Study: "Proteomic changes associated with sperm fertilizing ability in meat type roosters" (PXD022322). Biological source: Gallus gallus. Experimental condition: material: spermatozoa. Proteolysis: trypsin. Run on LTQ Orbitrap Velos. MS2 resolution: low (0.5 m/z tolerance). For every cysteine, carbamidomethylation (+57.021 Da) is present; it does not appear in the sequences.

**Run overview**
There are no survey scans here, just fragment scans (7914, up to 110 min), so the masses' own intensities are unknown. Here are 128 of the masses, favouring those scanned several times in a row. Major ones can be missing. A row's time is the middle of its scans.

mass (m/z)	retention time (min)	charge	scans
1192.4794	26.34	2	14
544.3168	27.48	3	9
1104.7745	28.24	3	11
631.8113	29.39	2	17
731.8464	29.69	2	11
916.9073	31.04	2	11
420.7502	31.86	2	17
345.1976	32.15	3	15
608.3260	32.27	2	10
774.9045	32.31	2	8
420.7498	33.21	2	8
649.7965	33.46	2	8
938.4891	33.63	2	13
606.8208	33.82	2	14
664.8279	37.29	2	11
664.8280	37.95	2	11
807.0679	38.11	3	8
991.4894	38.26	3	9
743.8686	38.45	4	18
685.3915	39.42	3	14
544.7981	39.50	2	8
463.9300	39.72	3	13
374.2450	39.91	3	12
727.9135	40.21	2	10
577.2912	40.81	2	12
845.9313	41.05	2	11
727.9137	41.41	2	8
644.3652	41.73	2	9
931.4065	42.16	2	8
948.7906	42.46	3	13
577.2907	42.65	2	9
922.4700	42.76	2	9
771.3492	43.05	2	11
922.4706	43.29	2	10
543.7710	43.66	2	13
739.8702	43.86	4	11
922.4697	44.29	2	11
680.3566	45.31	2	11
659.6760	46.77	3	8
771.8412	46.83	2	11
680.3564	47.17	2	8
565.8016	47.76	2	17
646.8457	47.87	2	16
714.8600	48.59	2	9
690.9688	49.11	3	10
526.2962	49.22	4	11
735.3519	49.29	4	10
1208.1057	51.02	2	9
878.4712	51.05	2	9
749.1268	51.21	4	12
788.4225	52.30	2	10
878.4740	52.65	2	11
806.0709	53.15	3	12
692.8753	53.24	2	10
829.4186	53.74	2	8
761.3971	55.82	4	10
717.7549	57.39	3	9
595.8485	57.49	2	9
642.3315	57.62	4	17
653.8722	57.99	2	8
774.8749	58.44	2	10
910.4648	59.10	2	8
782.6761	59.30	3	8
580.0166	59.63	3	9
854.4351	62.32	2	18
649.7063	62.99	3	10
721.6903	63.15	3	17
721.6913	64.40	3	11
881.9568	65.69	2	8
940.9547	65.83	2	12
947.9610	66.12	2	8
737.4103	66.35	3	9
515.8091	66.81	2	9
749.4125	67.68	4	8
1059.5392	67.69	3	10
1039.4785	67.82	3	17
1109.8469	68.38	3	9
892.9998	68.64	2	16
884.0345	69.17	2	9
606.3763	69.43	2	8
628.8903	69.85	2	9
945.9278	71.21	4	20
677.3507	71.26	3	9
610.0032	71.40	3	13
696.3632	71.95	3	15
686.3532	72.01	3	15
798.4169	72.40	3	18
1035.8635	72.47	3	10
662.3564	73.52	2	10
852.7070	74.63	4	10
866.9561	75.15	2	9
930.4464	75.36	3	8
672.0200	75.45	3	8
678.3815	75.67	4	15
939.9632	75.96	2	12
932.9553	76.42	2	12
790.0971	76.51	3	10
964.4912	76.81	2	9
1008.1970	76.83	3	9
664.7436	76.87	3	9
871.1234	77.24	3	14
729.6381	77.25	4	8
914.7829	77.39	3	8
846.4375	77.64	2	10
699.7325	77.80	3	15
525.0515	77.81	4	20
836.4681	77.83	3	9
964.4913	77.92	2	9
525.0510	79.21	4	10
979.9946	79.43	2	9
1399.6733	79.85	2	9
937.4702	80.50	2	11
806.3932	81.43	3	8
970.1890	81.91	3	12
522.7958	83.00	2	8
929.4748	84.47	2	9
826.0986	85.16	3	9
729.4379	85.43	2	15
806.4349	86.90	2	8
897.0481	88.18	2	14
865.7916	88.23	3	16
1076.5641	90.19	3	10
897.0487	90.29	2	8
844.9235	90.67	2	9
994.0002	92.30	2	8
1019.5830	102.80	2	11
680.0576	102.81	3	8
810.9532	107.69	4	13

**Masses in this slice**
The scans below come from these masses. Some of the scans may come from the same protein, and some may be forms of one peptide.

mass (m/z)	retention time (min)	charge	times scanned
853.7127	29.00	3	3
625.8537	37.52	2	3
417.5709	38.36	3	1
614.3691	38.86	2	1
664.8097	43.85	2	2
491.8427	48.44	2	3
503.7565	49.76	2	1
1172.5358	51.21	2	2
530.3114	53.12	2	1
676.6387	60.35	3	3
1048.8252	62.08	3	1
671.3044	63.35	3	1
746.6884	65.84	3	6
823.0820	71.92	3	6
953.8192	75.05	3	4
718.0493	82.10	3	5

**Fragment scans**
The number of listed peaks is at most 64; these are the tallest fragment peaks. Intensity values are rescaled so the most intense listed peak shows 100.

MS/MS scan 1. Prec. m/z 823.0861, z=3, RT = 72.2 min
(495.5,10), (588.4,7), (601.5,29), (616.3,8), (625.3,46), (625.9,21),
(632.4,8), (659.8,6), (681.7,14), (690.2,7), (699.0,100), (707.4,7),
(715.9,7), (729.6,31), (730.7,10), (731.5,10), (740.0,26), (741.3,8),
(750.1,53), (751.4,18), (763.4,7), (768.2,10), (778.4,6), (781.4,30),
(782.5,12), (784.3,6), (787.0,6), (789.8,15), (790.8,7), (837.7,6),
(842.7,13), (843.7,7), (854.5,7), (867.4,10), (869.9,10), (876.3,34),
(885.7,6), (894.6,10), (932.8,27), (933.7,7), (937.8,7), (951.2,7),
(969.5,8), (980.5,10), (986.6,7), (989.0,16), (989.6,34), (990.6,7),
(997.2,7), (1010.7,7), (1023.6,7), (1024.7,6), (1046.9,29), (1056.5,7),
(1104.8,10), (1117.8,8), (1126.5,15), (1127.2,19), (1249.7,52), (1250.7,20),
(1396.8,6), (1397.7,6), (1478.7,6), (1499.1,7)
Ranked matches:
- TNCDLLHDHGEADFLKSILIR - 0.99
Interpreted peaks: y5 at 601.5, y6 +K at 729.6, y7 +L at 842.7, y8 +F at 989.6, y8++ at 495.5, y9 +D at 1104.8, y10++ +A at 588.4, y12++ +GE at 681.7, y13 +H at 1499.1, y13++ at 750.1, y15++ +HD at 876.3, y16++ +L at 932.8, y17++ +L at 989.0, y18++ +D at 1046.9, y19++ +C at 1126.5, y20+++ +N at 789.8, b7 at 854.5, b8 +D at 969.5, b13 at 1478.7, b13++ at 740.0, b15++ +FL at 869.9, y6 isotope at 730.7, y7 isotope at 843.7, y8 isotope at 990.6

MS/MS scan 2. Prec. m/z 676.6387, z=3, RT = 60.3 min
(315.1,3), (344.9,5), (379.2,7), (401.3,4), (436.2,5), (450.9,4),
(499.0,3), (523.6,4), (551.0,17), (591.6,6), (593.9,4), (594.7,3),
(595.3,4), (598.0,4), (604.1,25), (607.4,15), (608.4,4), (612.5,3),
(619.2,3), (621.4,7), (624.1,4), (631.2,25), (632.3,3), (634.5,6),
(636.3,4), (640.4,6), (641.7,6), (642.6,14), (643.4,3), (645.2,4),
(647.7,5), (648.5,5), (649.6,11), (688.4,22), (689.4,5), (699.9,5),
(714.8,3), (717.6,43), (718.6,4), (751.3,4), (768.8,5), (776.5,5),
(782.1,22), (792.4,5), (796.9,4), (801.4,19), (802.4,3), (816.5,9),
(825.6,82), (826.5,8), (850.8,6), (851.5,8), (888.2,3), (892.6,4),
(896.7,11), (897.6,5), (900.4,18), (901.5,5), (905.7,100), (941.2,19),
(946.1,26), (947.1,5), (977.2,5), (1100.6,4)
Ranked matches:
- M(+15.99)ACSEGYLSIVIHDTCR - 0.99
Interpreted peaks: y3 +TCR at 436.2, y5 +HD at 688.4, y6 +I at 801.4, y7 +V at 900.4, y9 +SI at 1100.6, y10++ +L at 607.4, y12++ +GY at 717.6, y13++ +E at 782.1, y14++ +S at 825.6, y15++ +C at 905.7, y15+++ at 604.1, y16++ +A at 941.2, b3 +M(+15.99)AC at 379.2, b14++ at 796.9, y14-H2O++ at 816.5, y9++ or y4 at 551.0, y15-H2O++ or y15-NH3++ at 896.7, y5 isotope at 689.4, y6 isotope at 802.4, y7 isotope at 901.5

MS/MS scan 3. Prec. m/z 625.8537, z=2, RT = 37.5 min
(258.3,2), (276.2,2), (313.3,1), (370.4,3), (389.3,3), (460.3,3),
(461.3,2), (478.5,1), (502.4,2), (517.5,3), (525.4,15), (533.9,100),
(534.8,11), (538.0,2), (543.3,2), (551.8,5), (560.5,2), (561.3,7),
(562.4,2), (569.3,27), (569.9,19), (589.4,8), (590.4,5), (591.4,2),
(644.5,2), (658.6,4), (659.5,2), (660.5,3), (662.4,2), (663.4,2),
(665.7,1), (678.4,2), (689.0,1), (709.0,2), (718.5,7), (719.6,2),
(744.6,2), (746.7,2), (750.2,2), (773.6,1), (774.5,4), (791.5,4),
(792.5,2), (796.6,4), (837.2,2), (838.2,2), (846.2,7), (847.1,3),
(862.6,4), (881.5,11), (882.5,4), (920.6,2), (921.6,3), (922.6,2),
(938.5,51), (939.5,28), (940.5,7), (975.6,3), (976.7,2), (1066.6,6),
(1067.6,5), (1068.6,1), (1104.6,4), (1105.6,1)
Ranked matches:
- IAKGYESLLEK - 0.99
Interpreted peaks: y2 +EK at 276.2, y3 +L at 389.3, y4 +L at 502.4, y5 +S at 589.4, y6 +E at 718.5, y7 +Y at 881.5, y8 +G at 938.5, y9 +K at 1066.6, y9++ at 533.9, y10++ +A at 569.3, b4 at 370.4, b6 +YE at 662.4, b8 +SL at 862.6, b9 +L at 975.6, b10 +E at 1104.6, y8-H2O at 920.6, y6 isotope at 719.6, y7 isotope at 882.5, y8 isotope at 939.5, b9 isotope at 976.7, y9 isotope at 1067.6, b10 isotope at 1105.6

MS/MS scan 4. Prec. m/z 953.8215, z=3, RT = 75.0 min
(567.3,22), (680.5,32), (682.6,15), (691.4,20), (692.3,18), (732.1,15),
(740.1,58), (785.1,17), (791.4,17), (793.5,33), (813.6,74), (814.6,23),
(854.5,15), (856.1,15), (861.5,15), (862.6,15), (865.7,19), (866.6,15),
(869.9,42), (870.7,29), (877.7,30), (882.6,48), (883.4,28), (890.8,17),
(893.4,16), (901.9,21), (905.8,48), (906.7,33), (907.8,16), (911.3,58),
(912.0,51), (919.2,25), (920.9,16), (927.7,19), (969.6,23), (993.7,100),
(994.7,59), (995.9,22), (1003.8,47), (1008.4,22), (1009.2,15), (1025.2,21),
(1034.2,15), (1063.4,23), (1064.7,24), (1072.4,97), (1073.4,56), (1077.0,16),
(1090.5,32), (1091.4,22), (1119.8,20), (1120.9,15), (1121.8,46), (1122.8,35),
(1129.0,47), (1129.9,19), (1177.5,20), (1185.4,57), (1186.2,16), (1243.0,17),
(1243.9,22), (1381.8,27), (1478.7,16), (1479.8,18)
Against scan 1, the neutral mass is about 392.21 Da heavier. The peaks in common include that scan's b7, b8, b13, b13++ and b15++. Moved by the same mass, divided by the ion's charge: scan 1's y5 to 993.7 (y8 here), y6 to 1121.8 (y9 here), y12++ to 877.7 (y15++ here), y15++ to 1072.4 (y18++ here), y16++ to 1129.0 (y19++ here).
Ranked matches:
- TNCDLLHDHGEADFLKSILIRYTK - 0.99
Interpreted peaks: y4 at 567.3, y5 +I at 680.5, y6 +L at 793.5, y7 +I at 906.7, y8 +S at 993.7, y9 +K at 1121.8, y15++ at 877.7, y17++ +DH at 1003.8, y18++ +H at 1072.4, y19++ +L at 1129.0, y20++ +L at 1185.4, y21++ +D at 1243.0, y22+++ +C at 882.6, b7 at 854.5, b8 +D at 969.6, b12++ at 682.6, b13 +D at 1478.7, b13++ at 740.1, b14++ +F at 813.6, b15++ +L at 869.9, b18++ +KSI at 1034.2, b19++ +L at 1090.5, y19-H2O++ at 1119.8, b18-H2O++ at 1025.2, y7 isotope at 907.8, y8 isotope at 994.7, y9 isotope at 1122.8, b13 isotope at 1479.8

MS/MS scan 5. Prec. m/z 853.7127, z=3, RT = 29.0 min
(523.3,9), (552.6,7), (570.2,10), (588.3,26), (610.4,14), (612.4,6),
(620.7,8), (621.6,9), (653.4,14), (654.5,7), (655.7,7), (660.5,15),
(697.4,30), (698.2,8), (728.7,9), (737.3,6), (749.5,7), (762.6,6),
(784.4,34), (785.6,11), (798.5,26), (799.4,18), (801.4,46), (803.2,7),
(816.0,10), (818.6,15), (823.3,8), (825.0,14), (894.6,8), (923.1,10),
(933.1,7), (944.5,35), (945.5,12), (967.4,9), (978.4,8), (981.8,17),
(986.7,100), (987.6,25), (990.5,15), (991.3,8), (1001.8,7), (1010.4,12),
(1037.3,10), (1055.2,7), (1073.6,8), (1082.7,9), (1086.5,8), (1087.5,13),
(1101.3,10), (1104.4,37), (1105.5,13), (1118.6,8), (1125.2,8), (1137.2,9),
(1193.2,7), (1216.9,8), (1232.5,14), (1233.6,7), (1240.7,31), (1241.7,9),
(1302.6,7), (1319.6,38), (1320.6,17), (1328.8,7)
Ranked matches:
- KQETTPINDNVSQCCSSSYANR - 0.99
Interpreted peaks: y4 at 523.3, y5 +S at 610.4, y6 +S at 697.4, y7 +S at 784.4, y8 +C at 944.5, y9 +C at 1104.4, y10 +Q at 1232.5, y11 +S at 1319.6, y11++ at 660.5, y17++ at 986.7, y18++ +T at 1037.3, y19++ +T at 1087.5, b5 at 588.3, b7 +PI at 798.5, b11 at 1240.7, b11++ at 620.7, b13++ +SQ at 728.7, b21++ at 1193.2, y9-H2O at 1086.5, y11-NH3 at 1302.6, b16-H2O++ at 923.1, y7 isotope at 785.6, b7 isotope at 799.4, y8 isotope at 945.5, y9 isotope at 1105.5, y10 isotope at 1233.6, b11 isotope at 1241.7, y11 isotope at 1320.6

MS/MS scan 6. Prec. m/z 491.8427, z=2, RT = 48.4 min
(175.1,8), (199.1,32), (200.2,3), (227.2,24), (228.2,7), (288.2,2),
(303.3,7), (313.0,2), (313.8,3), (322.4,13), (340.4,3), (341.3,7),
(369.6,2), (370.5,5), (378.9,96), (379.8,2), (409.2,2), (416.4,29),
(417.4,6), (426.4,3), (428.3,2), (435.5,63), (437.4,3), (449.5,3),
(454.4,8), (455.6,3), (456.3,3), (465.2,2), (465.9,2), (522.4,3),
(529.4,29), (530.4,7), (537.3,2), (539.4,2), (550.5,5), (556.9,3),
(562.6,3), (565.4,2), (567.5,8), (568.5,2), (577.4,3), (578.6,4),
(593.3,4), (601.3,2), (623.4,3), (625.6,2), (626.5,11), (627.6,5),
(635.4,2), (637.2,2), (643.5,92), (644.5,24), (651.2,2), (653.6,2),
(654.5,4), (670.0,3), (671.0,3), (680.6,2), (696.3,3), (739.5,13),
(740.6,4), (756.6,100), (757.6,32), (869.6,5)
Ranked matches:
- LLINLIKR - 0.99
Interpreted peaks: y1 +R at 175.1, y2 +K at 303.3, y3 +I at 416.4, y4 +L at 529.4, y5 +N at 643.5, y6 +I at 756.6, y6++ at 378.9, y7 +L at 869.6, y7++ at 435.5, b2 +LL at 227.2, b3 +I at 340.4, b4 +N at 454.4, b5 +L at 567.5, b6 +I at 680.6, y5-NH3 at 626.5, y6-NH3 at 739.5, b4-NH3 at 437.4, b5-NH3 at 550.5, a2 at 199.1, b3-H2O or y5++ at 322.4, y3 isotope at 417.4, y4 isotope at 530.4, b5 isotope at 568.5, y5-NH3 isotope at 627.6, y5 isotope at 644.5, y6-NH3 isotope at 740.6, y6 isotope at 757.6

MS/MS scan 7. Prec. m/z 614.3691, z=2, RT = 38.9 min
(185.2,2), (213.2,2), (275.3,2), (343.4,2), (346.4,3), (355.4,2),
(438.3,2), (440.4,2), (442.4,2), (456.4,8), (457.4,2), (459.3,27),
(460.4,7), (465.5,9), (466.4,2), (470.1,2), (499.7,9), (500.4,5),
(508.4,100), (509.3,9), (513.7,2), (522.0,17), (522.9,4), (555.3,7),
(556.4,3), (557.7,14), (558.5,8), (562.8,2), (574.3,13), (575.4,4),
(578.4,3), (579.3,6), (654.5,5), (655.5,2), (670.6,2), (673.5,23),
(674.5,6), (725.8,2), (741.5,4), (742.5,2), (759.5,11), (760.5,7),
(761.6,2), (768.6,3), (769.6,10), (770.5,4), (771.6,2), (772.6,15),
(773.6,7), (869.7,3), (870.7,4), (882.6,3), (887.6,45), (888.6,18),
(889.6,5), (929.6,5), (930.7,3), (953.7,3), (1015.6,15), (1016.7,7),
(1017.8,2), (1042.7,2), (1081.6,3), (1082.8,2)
Ranked matches:
- LVKDVVDLAQK - 0.99
Interpreted peaks: y2 +QK at 275.3, y3 +A at 346.4, y4 +L at 459.3, y5 +D at 574.3, y6 +V at 673.5, y7 +V at 772.6, y8 +D at 887.6, y9 +K at 1015.6, y9++ at 508.4, b4 at 456.4, b5 +V at 555.3, b6 +V at 654.5, b7 +D at 769.6, b8 +L at 882.6, b9 +A at 953.7, b10 +Q at 1081.6, y4-NH3 at 442.4, a2 at 185.2, a7 at 741.5, b4 isotope at 457.4, y4 isotope at 460.4, y5 isotope at 575.4, y6 isotope at 674.5, b7 isotope at 770.5, y7 isotope at 773.6, y8 isotope at 888.6, y9 isotope at 1016.7, b10 isotope at 1082.8

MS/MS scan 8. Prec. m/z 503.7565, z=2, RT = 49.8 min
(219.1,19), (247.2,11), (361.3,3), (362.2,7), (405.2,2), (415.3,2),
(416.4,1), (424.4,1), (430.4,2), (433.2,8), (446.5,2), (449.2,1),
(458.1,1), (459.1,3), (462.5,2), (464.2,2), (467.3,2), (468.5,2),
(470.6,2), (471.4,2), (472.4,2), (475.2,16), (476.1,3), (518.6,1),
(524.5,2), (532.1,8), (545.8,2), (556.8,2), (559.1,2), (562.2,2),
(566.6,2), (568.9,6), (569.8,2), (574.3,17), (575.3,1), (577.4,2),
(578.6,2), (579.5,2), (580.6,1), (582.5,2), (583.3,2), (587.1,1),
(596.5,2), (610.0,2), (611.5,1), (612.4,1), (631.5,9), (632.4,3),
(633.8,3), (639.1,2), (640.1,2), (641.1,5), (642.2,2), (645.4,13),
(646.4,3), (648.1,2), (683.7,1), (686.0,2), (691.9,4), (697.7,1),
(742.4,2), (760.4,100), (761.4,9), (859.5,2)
Ranked matches:
- FVDAVNWR - 0.99
Interpreted peaks: y2 +WR at 361.3, y3 +N at 475.2, y4 +V at 574.3, y5 +A at 645.4, y6 +D at 760.4, b2 +FV at 247.2, b3 +D at 362.2, b4 +A at 433.2, a2 at 219.1, a4 at 405.2, y3 isotope at 476.1, y4 isotope at 575.3, y6 isotope at 761.4

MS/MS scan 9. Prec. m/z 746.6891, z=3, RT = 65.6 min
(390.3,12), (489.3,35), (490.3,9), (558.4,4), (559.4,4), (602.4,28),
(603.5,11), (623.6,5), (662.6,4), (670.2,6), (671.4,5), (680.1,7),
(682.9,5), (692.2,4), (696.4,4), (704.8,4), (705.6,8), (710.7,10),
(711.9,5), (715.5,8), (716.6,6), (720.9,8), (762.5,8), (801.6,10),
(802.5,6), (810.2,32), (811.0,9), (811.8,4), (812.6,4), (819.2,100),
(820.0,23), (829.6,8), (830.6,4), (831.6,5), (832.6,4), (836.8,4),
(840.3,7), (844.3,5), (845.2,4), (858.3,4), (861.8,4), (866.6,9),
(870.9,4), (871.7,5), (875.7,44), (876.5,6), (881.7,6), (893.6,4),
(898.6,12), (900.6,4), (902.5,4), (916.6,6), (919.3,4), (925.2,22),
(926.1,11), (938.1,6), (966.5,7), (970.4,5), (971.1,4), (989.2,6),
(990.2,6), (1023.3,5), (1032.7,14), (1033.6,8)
Ranked matches:
- QSDINTCFGEEGANLIVQSR - 0.99
Interpreted peaks: y3 +QSR at 390.3, y4 +V at 489.3, y5 +I at 602.4, y6 +L at 715.5, y7 +N at 829.6, y8 +A at 900.6, y13++ at 710.7, b5 at 558.4, b8 +TCF at 966.5, b15++ at 819.2, b16++ +I at 875.7, b17++ +V at 925.2, b19++ +QS at 1032.7, b15-H2O++ at 810.2, b16-H2O++ at 866.6, y4 isotope at 490.3, y5 isotope at 603.5, y7 isotope at 830.6

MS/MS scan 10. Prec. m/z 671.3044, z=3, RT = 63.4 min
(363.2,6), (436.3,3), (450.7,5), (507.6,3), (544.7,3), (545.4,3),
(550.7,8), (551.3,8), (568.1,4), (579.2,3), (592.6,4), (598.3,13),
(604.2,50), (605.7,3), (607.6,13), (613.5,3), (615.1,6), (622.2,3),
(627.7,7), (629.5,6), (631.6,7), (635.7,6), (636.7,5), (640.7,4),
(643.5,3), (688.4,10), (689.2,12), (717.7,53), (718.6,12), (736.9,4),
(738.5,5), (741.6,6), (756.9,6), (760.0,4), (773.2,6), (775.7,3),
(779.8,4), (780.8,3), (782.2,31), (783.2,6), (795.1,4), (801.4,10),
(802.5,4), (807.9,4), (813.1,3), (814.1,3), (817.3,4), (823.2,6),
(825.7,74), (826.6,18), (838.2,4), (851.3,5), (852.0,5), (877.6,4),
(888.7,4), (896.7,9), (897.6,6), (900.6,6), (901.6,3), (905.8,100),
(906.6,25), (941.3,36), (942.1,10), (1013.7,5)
Compared with scan 2, the neutral mass is about 16.00 Da lighter. Shared peaks include scan 2's y7, y10++, y12++, y13++, y14++, y15++, y15+++ and y16++. Shifted by that mass: scan 2's b3 to 363.2.
Ranked matches:
- MACSEGYLSIVIHDTCR - 0.99
Interpreted peaks: y3 +TCR at 436.3, y4 +D at 551.3, y5 +H at 688.4, y6 +I at 801.4, y7 +V at 900.6, y8 +I at 1013.7, y10++ +LS at 607.6, y11++ +Y at 689.2, y12++ +G at 717.7, y13++ +E at 782.2, y14++ +S at 825.7, y15++ +C at 905.8, y15+++ at 604.2, y16++ +A at 941.3, b3 +MAC at 363.2, b5 +SE at 579.2, y15-H2O++ at 896.7, y6 isotope at 802.5, y7 isotope at 901.6

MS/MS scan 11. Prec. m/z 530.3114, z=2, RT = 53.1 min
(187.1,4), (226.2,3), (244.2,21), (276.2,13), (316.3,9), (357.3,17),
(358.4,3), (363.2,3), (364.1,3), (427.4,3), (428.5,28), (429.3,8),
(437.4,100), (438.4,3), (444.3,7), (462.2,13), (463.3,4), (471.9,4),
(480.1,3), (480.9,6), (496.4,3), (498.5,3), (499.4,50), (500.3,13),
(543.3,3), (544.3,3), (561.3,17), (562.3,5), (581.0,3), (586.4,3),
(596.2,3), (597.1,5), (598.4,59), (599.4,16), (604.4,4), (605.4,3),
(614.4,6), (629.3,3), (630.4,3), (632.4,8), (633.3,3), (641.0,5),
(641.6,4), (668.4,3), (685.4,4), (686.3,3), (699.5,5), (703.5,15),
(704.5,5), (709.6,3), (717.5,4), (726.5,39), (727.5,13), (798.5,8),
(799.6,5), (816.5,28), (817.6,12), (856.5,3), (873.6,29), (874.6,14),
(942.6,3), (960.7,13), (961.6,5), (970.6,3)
Ranked matches:
- VSFQVAALPK - 0.99
Interpreted peaks: y2 +PK at 244.2, y3 +L at 357.3, y4 +A at 428.5, y5 +A at 499.4, y6 +V at 598.4, y7 +Q at 726.5, y8 +F at 873.6, y8++ at 437.4, y9 +S at 960.7, y9++ at 480.9, b2 +VS at 187.1, b4 +FQ at 462.2, b5 +V at 561.3, b6 +A at 632.4, b7 +A at 703.5, b8 +L at 816.5, y2-H2O at 226.2, y8-NH3 at 856.5, y9-H2O at 942.6, b3-H2O at 316.3, b4-H2O at 444.3, b5-H2O at 543.3, b5-NH3 at 544.3, b6-H2O at 614.4, b7-H2O at 685.4, b8-H2O at 798.5, a6 at 604.4, y3 isotope at 358.4, y4 isotope at 429.3, b4 isotope at 463.3, y5 isotope at 500.3, b5 isotope at 562.3, y6 isotope at 599.4, b6 isotope at 633.3, b7 isotope at 704.5, y7 isotope at 727.5, b8 isotope at 817.6, y8 isotope at 874.6, y9 isotope at 961.6

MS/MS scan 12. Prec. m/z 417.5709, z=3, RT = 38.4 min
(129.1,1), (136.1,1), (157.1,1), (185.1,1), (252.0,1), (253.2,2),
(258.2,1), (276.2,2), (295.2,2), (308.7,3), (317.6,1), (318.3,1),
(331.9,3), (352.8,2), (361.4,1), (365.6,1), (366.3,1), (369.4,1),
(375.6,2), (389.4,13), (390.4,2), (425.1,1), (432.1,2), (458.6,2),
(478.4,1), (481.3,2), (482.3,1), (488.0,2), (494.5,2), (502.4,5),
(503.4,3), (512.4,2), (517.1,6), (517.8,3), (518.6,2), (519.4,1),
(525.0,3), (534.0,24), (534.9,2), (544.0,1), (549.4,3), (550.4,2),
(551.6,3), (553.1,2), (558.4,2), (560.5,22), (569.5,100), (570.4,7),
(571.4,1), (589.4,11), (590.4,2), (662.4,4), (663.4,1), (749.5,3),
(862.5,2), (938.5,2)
Same neutral mass as scan 3, in a different charge state. The peaks in common include scan 3's b6, y3, y4, y5, y8, y9++ and y10++.
Ranked matches:
- IAKGYESLLEK - 0.99
Interpreted peaks: y3 +LEK at 389.4, y4 +L at 502.4, y5 +S at 589.4, y8 +GYE at 938.5, y9++ +K at 534.0, y10++ +A at 569.5, b6 at 662.4, b6++ at 331.9, b7 +S at 749.5, y9-H2O++ at 525.0, y10-H2O++ at 560.5, y3 isotope at 390.4, y5 isotope at 590.4, b6 isotope at 663.4

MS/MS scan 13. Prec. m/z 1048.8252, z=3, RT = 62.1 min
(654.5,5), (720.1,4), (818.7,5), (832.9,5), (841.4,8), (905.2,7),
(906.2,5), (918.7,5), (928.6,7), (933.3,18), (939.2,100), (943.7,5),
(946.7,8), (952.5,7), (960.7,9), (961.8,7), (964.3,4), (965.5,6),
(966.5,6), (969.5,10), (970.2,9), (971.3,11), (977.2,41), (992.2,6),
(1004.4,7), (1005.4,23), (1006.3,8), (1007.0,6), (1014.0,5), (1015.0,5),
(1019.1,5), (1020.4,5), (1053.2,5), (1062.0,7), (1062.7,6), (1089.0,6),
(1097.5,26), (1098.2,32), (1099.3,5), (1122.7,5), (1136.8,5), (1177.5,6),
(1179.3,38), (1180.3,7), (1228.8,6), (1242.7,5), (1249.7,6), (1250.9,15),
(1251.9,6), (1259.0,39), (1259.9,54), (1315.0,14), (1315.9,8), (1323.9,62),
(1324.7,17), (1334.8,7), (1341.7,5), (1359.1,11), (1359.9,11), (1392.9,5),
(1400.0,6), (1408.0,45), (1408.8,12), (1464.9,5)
Ranked matches:
- TDNPAECYANAQEQLN(+0.98)QHIKETQDVVK - 0.35
- TDNPAECYANAQ(+0.98)EQLNQHIKETQDVVK - 0.25
- TDNPAECYANAQEQ(+0.98)LNQHIKETQDVVK - 0.25
- TDNPAECYAN(+0.98)AQEQLNQHIKETQDVVK - 0.10
Too few site-determining ions to place the modification firmly.
Interpreted peaks (top candidate): y8 at 946.7, y14++ at 841.4, y16++ +QE at 969.5, y19++ +ANA at 1097.5, y20++ +Y at 1179.3, y21++ +C at 1259.0, y22++ +E at 1323.9, y23++ +A at 1359.1, y24++ +P at 1408.0, y24+++ at 939.2, y25++ +N at 1464.9, y25+++ at 977.2, b21++ at 1228.8, y16-H2O++ at 960.7, b9-H2O at 1004.4, b9-NH3 or y17++ at 1005.4

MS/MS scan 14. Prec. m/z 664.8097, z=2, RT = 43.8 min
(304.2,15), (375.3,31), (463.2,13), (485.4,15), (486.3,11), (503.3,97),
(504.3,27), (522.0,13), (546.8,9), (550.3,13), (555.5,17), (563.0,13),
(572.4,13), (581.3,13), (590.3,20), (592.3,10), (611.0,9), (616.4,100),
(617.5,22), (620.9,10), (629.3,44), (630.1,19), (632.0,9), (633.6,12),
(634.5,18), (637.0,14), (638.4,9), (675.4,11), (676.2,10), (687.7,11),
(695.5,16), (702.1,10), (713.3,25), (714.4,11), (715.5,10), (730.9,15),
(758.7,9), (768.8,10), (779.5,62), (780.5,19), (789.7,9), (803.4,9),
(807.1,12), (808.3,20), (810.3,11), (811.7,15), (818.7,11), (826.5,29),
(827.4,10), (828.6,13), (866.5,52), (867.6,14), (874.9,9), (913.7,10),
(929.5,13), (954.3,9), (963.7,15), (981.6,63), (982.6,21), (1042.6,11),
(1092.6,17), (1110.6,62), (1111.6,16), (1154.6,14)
Ranked matches:
- AFEDSYIQAER - 0.99
Interpreted peaks: y2 +ER at 304.2, y3 +A at 375.3, y4 +Q at 503.3, y5 +I at 616.4, y6 +Y at 779.5, y7 +S at 866.5, y8 +D at 981.6, y9 +E at 1110.6, y10++ +F at 629.3, b4 at 463.2, b5 +S at 550.3, b6 +Y at 713.3, b7 +I at 826.5, b10 +QAE at 1154.6, y9-H2O at 1092.6, b7-H2O at 808.3, y4 isotope at 504.3, y5 isotope at 617.5, b6 isotope at 714.4, y6 isotope at 780.5, b7 isotope at 827.4, y7 isotope at 867.6, y8 isotope at 982.6, y9 isotope at 1111.6

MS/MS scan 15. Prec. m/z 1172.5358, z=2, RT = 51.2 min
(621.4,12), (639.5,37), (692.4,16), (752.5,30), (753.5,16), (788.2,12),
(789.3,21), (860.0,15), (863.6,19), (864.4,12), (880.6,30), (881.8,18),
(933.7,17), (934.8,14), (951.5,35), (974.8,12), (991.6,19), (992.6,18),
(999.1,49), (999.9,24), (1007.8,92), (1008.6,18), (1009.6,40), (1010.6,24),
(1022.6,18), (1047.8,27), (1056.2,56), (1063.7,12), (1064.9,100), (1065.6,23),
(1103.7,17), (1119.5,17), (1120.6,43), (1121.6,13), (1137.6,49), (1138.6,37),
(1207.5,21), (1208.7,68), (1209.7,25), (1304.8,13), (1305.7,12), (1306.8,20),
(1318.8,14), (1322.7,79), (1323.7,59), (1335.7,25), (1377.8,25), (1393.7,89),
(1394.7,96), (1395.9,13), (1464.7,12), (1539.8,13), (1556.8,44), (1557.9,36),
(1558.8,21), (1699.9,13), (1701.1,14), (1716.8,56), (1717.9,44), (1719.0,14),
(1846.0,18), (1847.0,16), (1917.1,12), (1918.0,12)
Ranked matches:
- TDNPAECYANAQEQLNQHIK - 0.99
Interpreted peaks: y5 at 639.5, y6 +L at 752.5, y7 +Q at 880.6, y8 +E at 1009.6, y9 +Q at 1137.6, y10 +A at 1208.7, y11 +N at 1322.7, y12 +A at 1393.7, y13 +Y at 1556.8, y14 +C at 1716.8, y15 +E at 1846.0, y16 +A at 1917.1, y17++ +P at 1007.8, y18++ +N at 1064.9, b7 at 788.2, b8 +Y at 951.5, b9 +A at 1022.6, b11 +NA at 1207.5, b12 +Q at 1335.7, b13 +E at 1464.7, y5-H2O at 621.4, y7-NH3 at 863.6, y8-H2O at 991.6, y11-H2O at 1304.8, y13-NH3 at 1539.8, y14-NH3 at 1699.9, b10-NH3 or y9-H2O at 1119.5, y6 isotope at 753.5, y7-NH3 isotope at 864.4, y8 isotope at 1010.6, y9 isotope at 1138.6, y10 isotope at 1209.7, y11-H2O isotope at 1305.7, y11 isotope at 1323.7, y12 isotope at 1394.7, y13 isotope at 1557.9, y14 isotope at 1717.9, y15 isotope at 1847.0, y16 isotope at 1918.0

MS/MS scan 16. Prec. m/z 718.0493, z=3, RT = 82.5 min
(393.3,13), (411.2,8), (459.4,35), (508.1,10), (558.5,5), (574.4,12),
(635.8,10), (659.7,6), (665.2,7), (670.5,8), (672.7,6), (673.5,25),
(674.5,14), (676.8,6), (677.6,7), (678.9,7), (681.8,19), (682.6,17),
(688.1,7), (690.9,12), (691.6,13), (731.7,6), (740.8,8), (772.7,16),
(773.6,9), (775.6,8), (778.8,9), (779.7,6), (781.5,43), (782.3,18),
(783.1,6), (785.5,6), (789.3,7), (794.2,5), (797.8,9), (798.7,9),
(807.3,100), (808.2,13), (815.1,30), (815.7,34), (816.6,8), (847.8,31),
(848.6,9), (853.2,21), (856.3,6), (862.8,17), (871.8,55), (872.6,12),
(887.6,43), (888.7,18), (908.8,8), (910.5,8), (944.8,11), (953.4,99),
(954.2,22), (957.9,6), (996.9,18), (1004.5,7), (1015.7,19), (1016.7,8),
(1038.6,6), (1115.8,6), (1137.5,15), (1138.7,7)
Relative to scan 7, the neutral mass is about 924.40 Da heavier. Recurring here: scan 7's y4, y5, y6, y7, y8 and y9.
Ranked matches:
- CSYEGLSKLVKDVVDLAQK - 0.99
Interpreted peaks: y4 at 459.4, y5 +D at 574.4, y6 +V at 673.5, y7 +V at 772.7, y8 +D at 887.6, y9 +K at 1015.7, y14++ at 778.8, y15++ +G at 807.3, y16++ +E at 871.8, y17++ +Y at 953.4, y18++ +S at 996.9, b3 +CSY at 411.2, b9 at 1038.6, b12++ +VKD at 690.9, b13++ +V at 740.8, b15++ +VD at 847.8, y16-H2O++ at 862.8, b3-H2O at 393.3, y6 isotope at 674.5, y7 isotope at 773.6, y8 isotope at 888.7, y9 isotope at 1016.7

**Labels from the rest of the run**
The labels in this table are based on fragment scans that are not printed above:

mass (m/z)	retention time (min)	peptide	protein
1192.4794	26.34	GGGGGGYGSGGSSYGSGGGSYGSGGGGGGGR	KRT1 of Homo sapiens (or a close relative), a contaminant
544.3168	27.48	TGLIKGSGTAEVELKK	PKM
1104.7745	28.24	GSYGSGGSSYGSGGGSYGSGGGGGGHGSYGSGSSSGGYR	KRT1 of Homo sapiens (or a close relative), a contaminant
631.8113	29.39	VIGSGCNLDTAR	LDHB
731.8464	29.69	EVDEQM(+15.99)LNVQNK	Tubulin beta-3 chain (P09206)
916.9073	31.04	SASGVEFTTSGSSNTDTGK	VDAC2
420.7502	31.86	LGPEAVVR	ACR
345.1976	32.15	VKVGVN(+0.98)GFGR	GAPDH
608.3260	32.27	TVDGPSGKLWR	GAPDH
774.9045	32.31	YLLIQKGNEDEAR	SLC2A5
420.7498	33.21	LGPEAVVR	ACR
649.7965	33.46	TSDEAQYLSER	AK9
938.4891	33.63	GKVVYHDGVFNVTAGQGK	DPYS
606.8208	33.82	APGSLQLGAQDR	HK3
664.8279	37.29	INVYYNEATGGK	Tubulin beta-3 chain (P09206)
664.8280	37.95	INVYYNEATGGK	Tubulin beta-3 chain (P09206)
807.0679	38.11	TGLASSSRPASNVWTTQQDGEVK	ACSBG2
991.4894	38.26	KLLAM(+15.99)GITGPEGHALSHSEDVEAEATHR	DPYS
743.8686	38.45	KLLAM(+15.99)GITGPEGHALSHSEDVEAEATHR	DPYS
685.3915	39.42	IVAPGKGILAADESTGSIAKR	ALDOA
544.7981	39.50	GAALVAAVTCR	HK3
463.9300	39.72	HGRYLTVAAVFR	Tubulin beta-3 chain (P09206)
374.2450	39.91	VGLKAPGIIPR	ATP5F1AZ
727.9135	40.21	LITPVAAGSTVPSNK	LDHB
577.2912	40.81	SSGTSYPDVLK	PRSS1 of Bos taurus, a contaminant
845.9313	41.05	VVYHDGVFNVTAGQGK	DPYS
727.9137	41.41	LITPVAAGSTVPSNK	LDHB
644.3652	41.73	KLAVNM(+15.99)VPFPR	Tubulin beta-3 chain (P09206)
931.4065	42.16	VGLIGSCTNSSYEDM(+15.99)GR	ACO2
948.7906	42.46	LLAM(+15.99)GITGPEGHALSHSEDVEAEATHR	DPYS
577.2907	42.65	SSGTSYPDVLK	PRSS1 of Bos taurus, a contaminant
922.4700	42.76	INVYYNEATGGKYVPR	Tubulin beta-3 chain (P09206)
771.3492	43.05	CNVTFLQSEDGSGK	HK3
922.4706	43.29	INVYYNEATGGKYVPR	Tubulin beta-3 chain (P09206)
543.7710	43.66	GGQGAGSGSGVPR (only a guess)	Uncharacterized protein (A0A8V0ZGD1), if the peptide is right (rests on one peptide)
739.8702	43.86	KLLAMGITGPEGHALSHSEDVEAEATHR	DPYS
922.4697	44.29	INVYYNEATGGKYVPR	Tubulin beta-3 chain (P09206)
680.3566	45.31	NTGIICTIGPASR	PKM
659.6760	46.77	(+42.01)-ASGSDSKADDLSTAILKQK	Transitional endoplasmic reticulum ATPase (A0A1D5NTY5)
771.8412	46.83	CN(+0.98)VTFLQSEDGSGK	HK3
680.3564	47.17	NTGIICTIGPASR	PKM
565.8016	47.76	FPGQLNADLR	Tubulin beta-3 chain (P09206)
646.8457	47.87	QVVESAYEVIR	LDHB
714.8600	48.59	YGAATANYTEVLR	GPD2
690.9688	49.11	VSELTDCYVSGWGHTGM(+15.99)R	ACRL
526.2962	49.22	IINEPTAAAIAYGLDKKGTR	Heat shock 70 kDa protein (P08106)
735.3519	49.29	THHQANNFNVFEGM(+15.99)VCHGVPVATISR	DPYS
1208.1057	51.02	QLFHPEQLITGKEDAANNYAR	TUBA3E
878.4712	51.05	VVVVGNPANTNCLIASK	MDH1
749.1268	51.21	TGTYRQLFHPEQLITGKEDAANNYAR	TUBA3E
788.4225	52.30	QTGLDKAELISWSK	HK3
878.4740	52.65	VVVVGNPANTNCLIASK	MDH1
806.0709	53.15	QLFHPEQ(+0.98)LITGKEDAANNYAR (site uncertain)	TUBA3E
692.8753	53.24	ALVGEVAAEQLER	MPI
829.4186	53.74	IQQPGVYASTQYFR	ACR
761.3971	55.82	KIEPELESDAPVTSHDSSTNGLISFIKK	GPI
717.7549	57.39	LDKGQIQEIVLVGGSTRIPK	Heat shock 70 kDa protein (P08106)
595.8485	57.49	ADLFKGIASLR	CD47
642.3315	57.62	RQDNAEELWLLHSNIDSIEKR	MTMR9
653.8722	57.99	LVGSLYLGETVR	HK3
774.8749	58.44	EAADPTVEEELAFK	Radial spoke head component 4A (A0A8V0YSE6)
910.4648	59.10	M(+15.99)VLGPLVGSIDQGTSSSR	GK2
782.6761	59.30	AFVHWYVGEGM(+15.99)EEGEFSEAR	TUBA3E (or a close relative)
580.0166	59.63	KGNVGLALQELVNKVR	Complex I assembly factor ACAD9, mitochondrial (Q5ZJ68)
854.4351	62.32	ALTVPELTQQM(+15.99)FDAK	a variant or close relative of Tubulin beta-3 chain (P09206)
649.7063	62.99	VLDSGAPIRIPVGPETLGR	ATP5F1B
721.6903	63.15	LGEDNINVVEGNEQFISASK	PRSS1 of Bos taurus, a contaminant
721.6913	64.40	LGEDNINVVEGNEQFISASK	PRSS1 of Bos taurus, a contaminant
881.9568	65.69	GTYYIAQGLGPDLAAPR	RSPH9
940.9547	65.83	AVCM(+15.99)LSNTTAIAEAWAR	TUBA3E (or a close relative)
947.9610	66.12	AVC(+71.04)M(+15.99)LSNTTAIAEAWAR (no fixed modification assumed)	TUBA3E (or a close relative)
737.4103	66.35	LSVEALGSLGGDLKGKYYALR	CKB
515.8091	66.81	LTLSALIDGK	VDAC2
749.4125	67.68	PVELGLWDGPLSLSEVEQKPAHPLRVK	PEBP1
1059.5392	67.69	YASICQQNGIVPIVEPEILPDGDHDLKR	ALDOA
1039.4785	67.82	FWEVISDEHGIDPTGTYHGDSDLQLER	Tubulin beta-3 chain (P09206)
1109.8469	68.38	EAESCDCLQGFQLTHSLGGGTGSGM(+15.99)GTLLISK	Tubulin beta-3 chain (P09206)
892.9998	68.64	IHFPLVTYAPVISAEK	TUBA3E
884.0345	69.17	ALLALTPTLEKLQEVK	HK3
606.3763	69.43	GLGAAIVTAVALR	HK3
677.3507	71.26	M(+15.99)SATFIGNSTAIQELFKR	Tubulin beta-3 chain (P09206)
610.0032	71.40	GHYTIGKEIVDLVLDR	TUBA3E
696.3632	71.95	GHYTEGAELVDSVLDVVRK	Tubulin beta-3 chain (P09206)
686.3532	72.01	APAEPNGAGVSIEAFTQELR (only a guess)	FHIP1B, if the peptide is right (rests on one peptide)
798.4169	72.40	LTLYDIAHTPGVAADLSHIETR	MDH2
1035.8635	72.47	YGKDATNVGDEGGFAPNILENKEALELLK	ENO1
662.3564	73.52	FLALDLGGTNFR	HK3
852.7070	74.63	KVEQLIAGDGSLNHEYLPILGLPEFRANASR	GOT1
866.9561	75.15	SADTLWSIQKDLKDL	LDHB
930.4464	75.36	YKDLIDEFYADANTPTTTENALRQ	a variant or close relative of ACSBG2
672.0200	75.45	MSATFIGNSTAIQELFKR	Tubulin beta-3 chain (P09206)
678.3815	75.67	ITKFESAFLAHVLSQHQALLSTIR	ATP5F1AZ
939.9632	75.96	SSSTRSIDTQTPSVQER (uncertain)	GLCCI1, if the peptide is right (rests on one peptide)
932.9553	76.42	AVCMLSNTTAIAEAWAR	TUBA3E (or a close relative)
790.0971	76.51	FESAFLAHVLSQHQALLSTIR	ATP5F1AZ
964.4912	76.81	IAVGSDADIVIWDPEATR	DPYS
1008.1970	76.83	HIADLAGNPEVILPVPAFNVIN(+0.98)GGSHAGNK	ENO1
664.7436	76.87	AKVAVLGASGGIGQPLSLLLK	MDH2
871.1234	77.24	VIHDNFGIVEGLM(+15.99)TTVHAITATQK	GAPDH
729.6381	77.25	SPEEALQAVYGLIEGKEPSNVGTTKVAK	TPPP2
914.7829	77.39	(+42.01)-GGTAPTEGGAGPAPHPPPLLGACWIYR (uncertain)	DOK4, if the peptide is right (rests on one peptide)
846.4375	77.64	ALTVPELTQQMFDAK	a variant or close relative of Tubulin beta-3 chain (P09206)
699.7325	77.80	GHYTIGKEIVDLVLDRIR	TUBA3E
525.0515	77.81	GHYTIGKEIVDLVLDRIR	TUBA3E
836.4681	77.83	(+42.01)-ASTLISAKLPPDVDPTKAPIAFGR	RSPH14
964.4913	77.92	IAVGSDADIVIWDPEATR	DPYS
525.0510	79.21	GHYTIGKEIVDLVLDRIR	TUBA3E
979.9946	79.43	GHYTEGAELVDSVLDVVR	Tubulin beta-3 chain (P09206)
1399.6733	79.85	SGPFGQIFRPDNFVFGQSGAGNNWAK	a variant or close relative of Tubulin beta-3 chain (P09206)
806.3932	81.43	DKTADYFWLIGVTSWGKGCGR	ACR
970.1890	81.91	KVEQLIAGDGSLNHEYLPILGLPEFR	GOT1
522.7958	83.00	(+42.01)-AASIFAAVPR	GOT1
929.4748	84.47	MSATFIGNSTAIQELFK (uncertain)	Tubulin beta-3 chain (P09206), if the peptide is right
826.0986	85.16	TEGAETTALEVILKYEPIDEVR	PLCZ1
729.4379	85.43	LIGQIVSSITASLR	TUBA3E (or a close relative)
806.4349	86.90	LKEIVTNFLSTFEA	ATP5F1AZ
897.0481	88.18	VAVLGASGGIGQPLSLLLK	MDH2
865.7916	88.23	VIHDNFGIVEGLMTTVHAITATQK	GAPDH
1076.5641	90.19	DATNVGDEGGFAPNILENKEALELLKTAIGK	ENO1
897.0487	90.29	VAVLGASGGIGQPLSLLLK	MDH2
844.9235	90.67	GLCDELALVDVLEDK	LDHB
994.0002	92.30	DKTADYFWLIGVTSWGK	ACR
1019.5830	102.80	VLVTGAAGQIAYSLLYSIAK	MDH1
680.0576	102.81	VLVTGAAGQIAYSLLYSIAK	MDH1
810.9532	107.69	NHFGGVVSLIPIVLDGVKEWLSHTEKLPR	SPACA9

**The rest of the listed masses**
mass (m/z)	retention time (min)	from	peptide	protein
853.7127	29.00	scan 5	KQETTPINDNVSQCCSSSYANR	a variant or close relative of ALB
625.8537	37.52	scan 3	IAKGYESLLEK	ALB
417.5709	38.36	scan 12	IAKGYESLLEK	ALB
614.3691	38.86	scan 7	LVKDVVDLAQK	ALB
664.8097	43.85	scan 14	AFEDSYIQAER	HSPA4L
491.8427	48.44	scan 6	LLINLIKR	ALB
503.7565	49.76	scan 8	FVDAVNWR	EFHC2
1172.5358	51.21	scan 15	TDNPAECYANAQEQLNQHIK	ALB
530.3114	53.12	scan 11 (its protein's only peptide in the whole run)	VSFQVAALPK	RIDA (rests on one peptide)
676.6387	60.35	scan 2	M(+15.99)ACSEGYLSIVIHDTCR	ALB
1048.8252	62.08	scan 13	TDNPAECYANAQEQLN(+0.98)QHIKETQDVVK (site uncertain)	ALB
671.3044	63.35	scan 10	MACSEGYLSIVIHDTCR	ALB
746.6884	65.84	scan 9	QSDINTCFGEEGANLIVQSR	ALB
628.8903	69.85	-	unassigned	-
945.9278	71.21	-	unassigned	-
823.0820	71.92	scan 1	TNCDLLHDHGEADFLKSILIR	ALB
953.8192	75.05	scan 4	TNCDLLHDHGEADFLKSILIRYTK	ALB
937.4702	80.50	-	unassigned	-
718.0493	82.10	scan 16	CSYEGLSKLVKDVVDLAQK	ALB

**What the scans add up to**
- Scans 1, 2, 3, 4, 5, 6, 7, 9, 10, 12, 13, 15 and 16: 11 peptides of Albumin (ALB, P19121) or of its close relatives.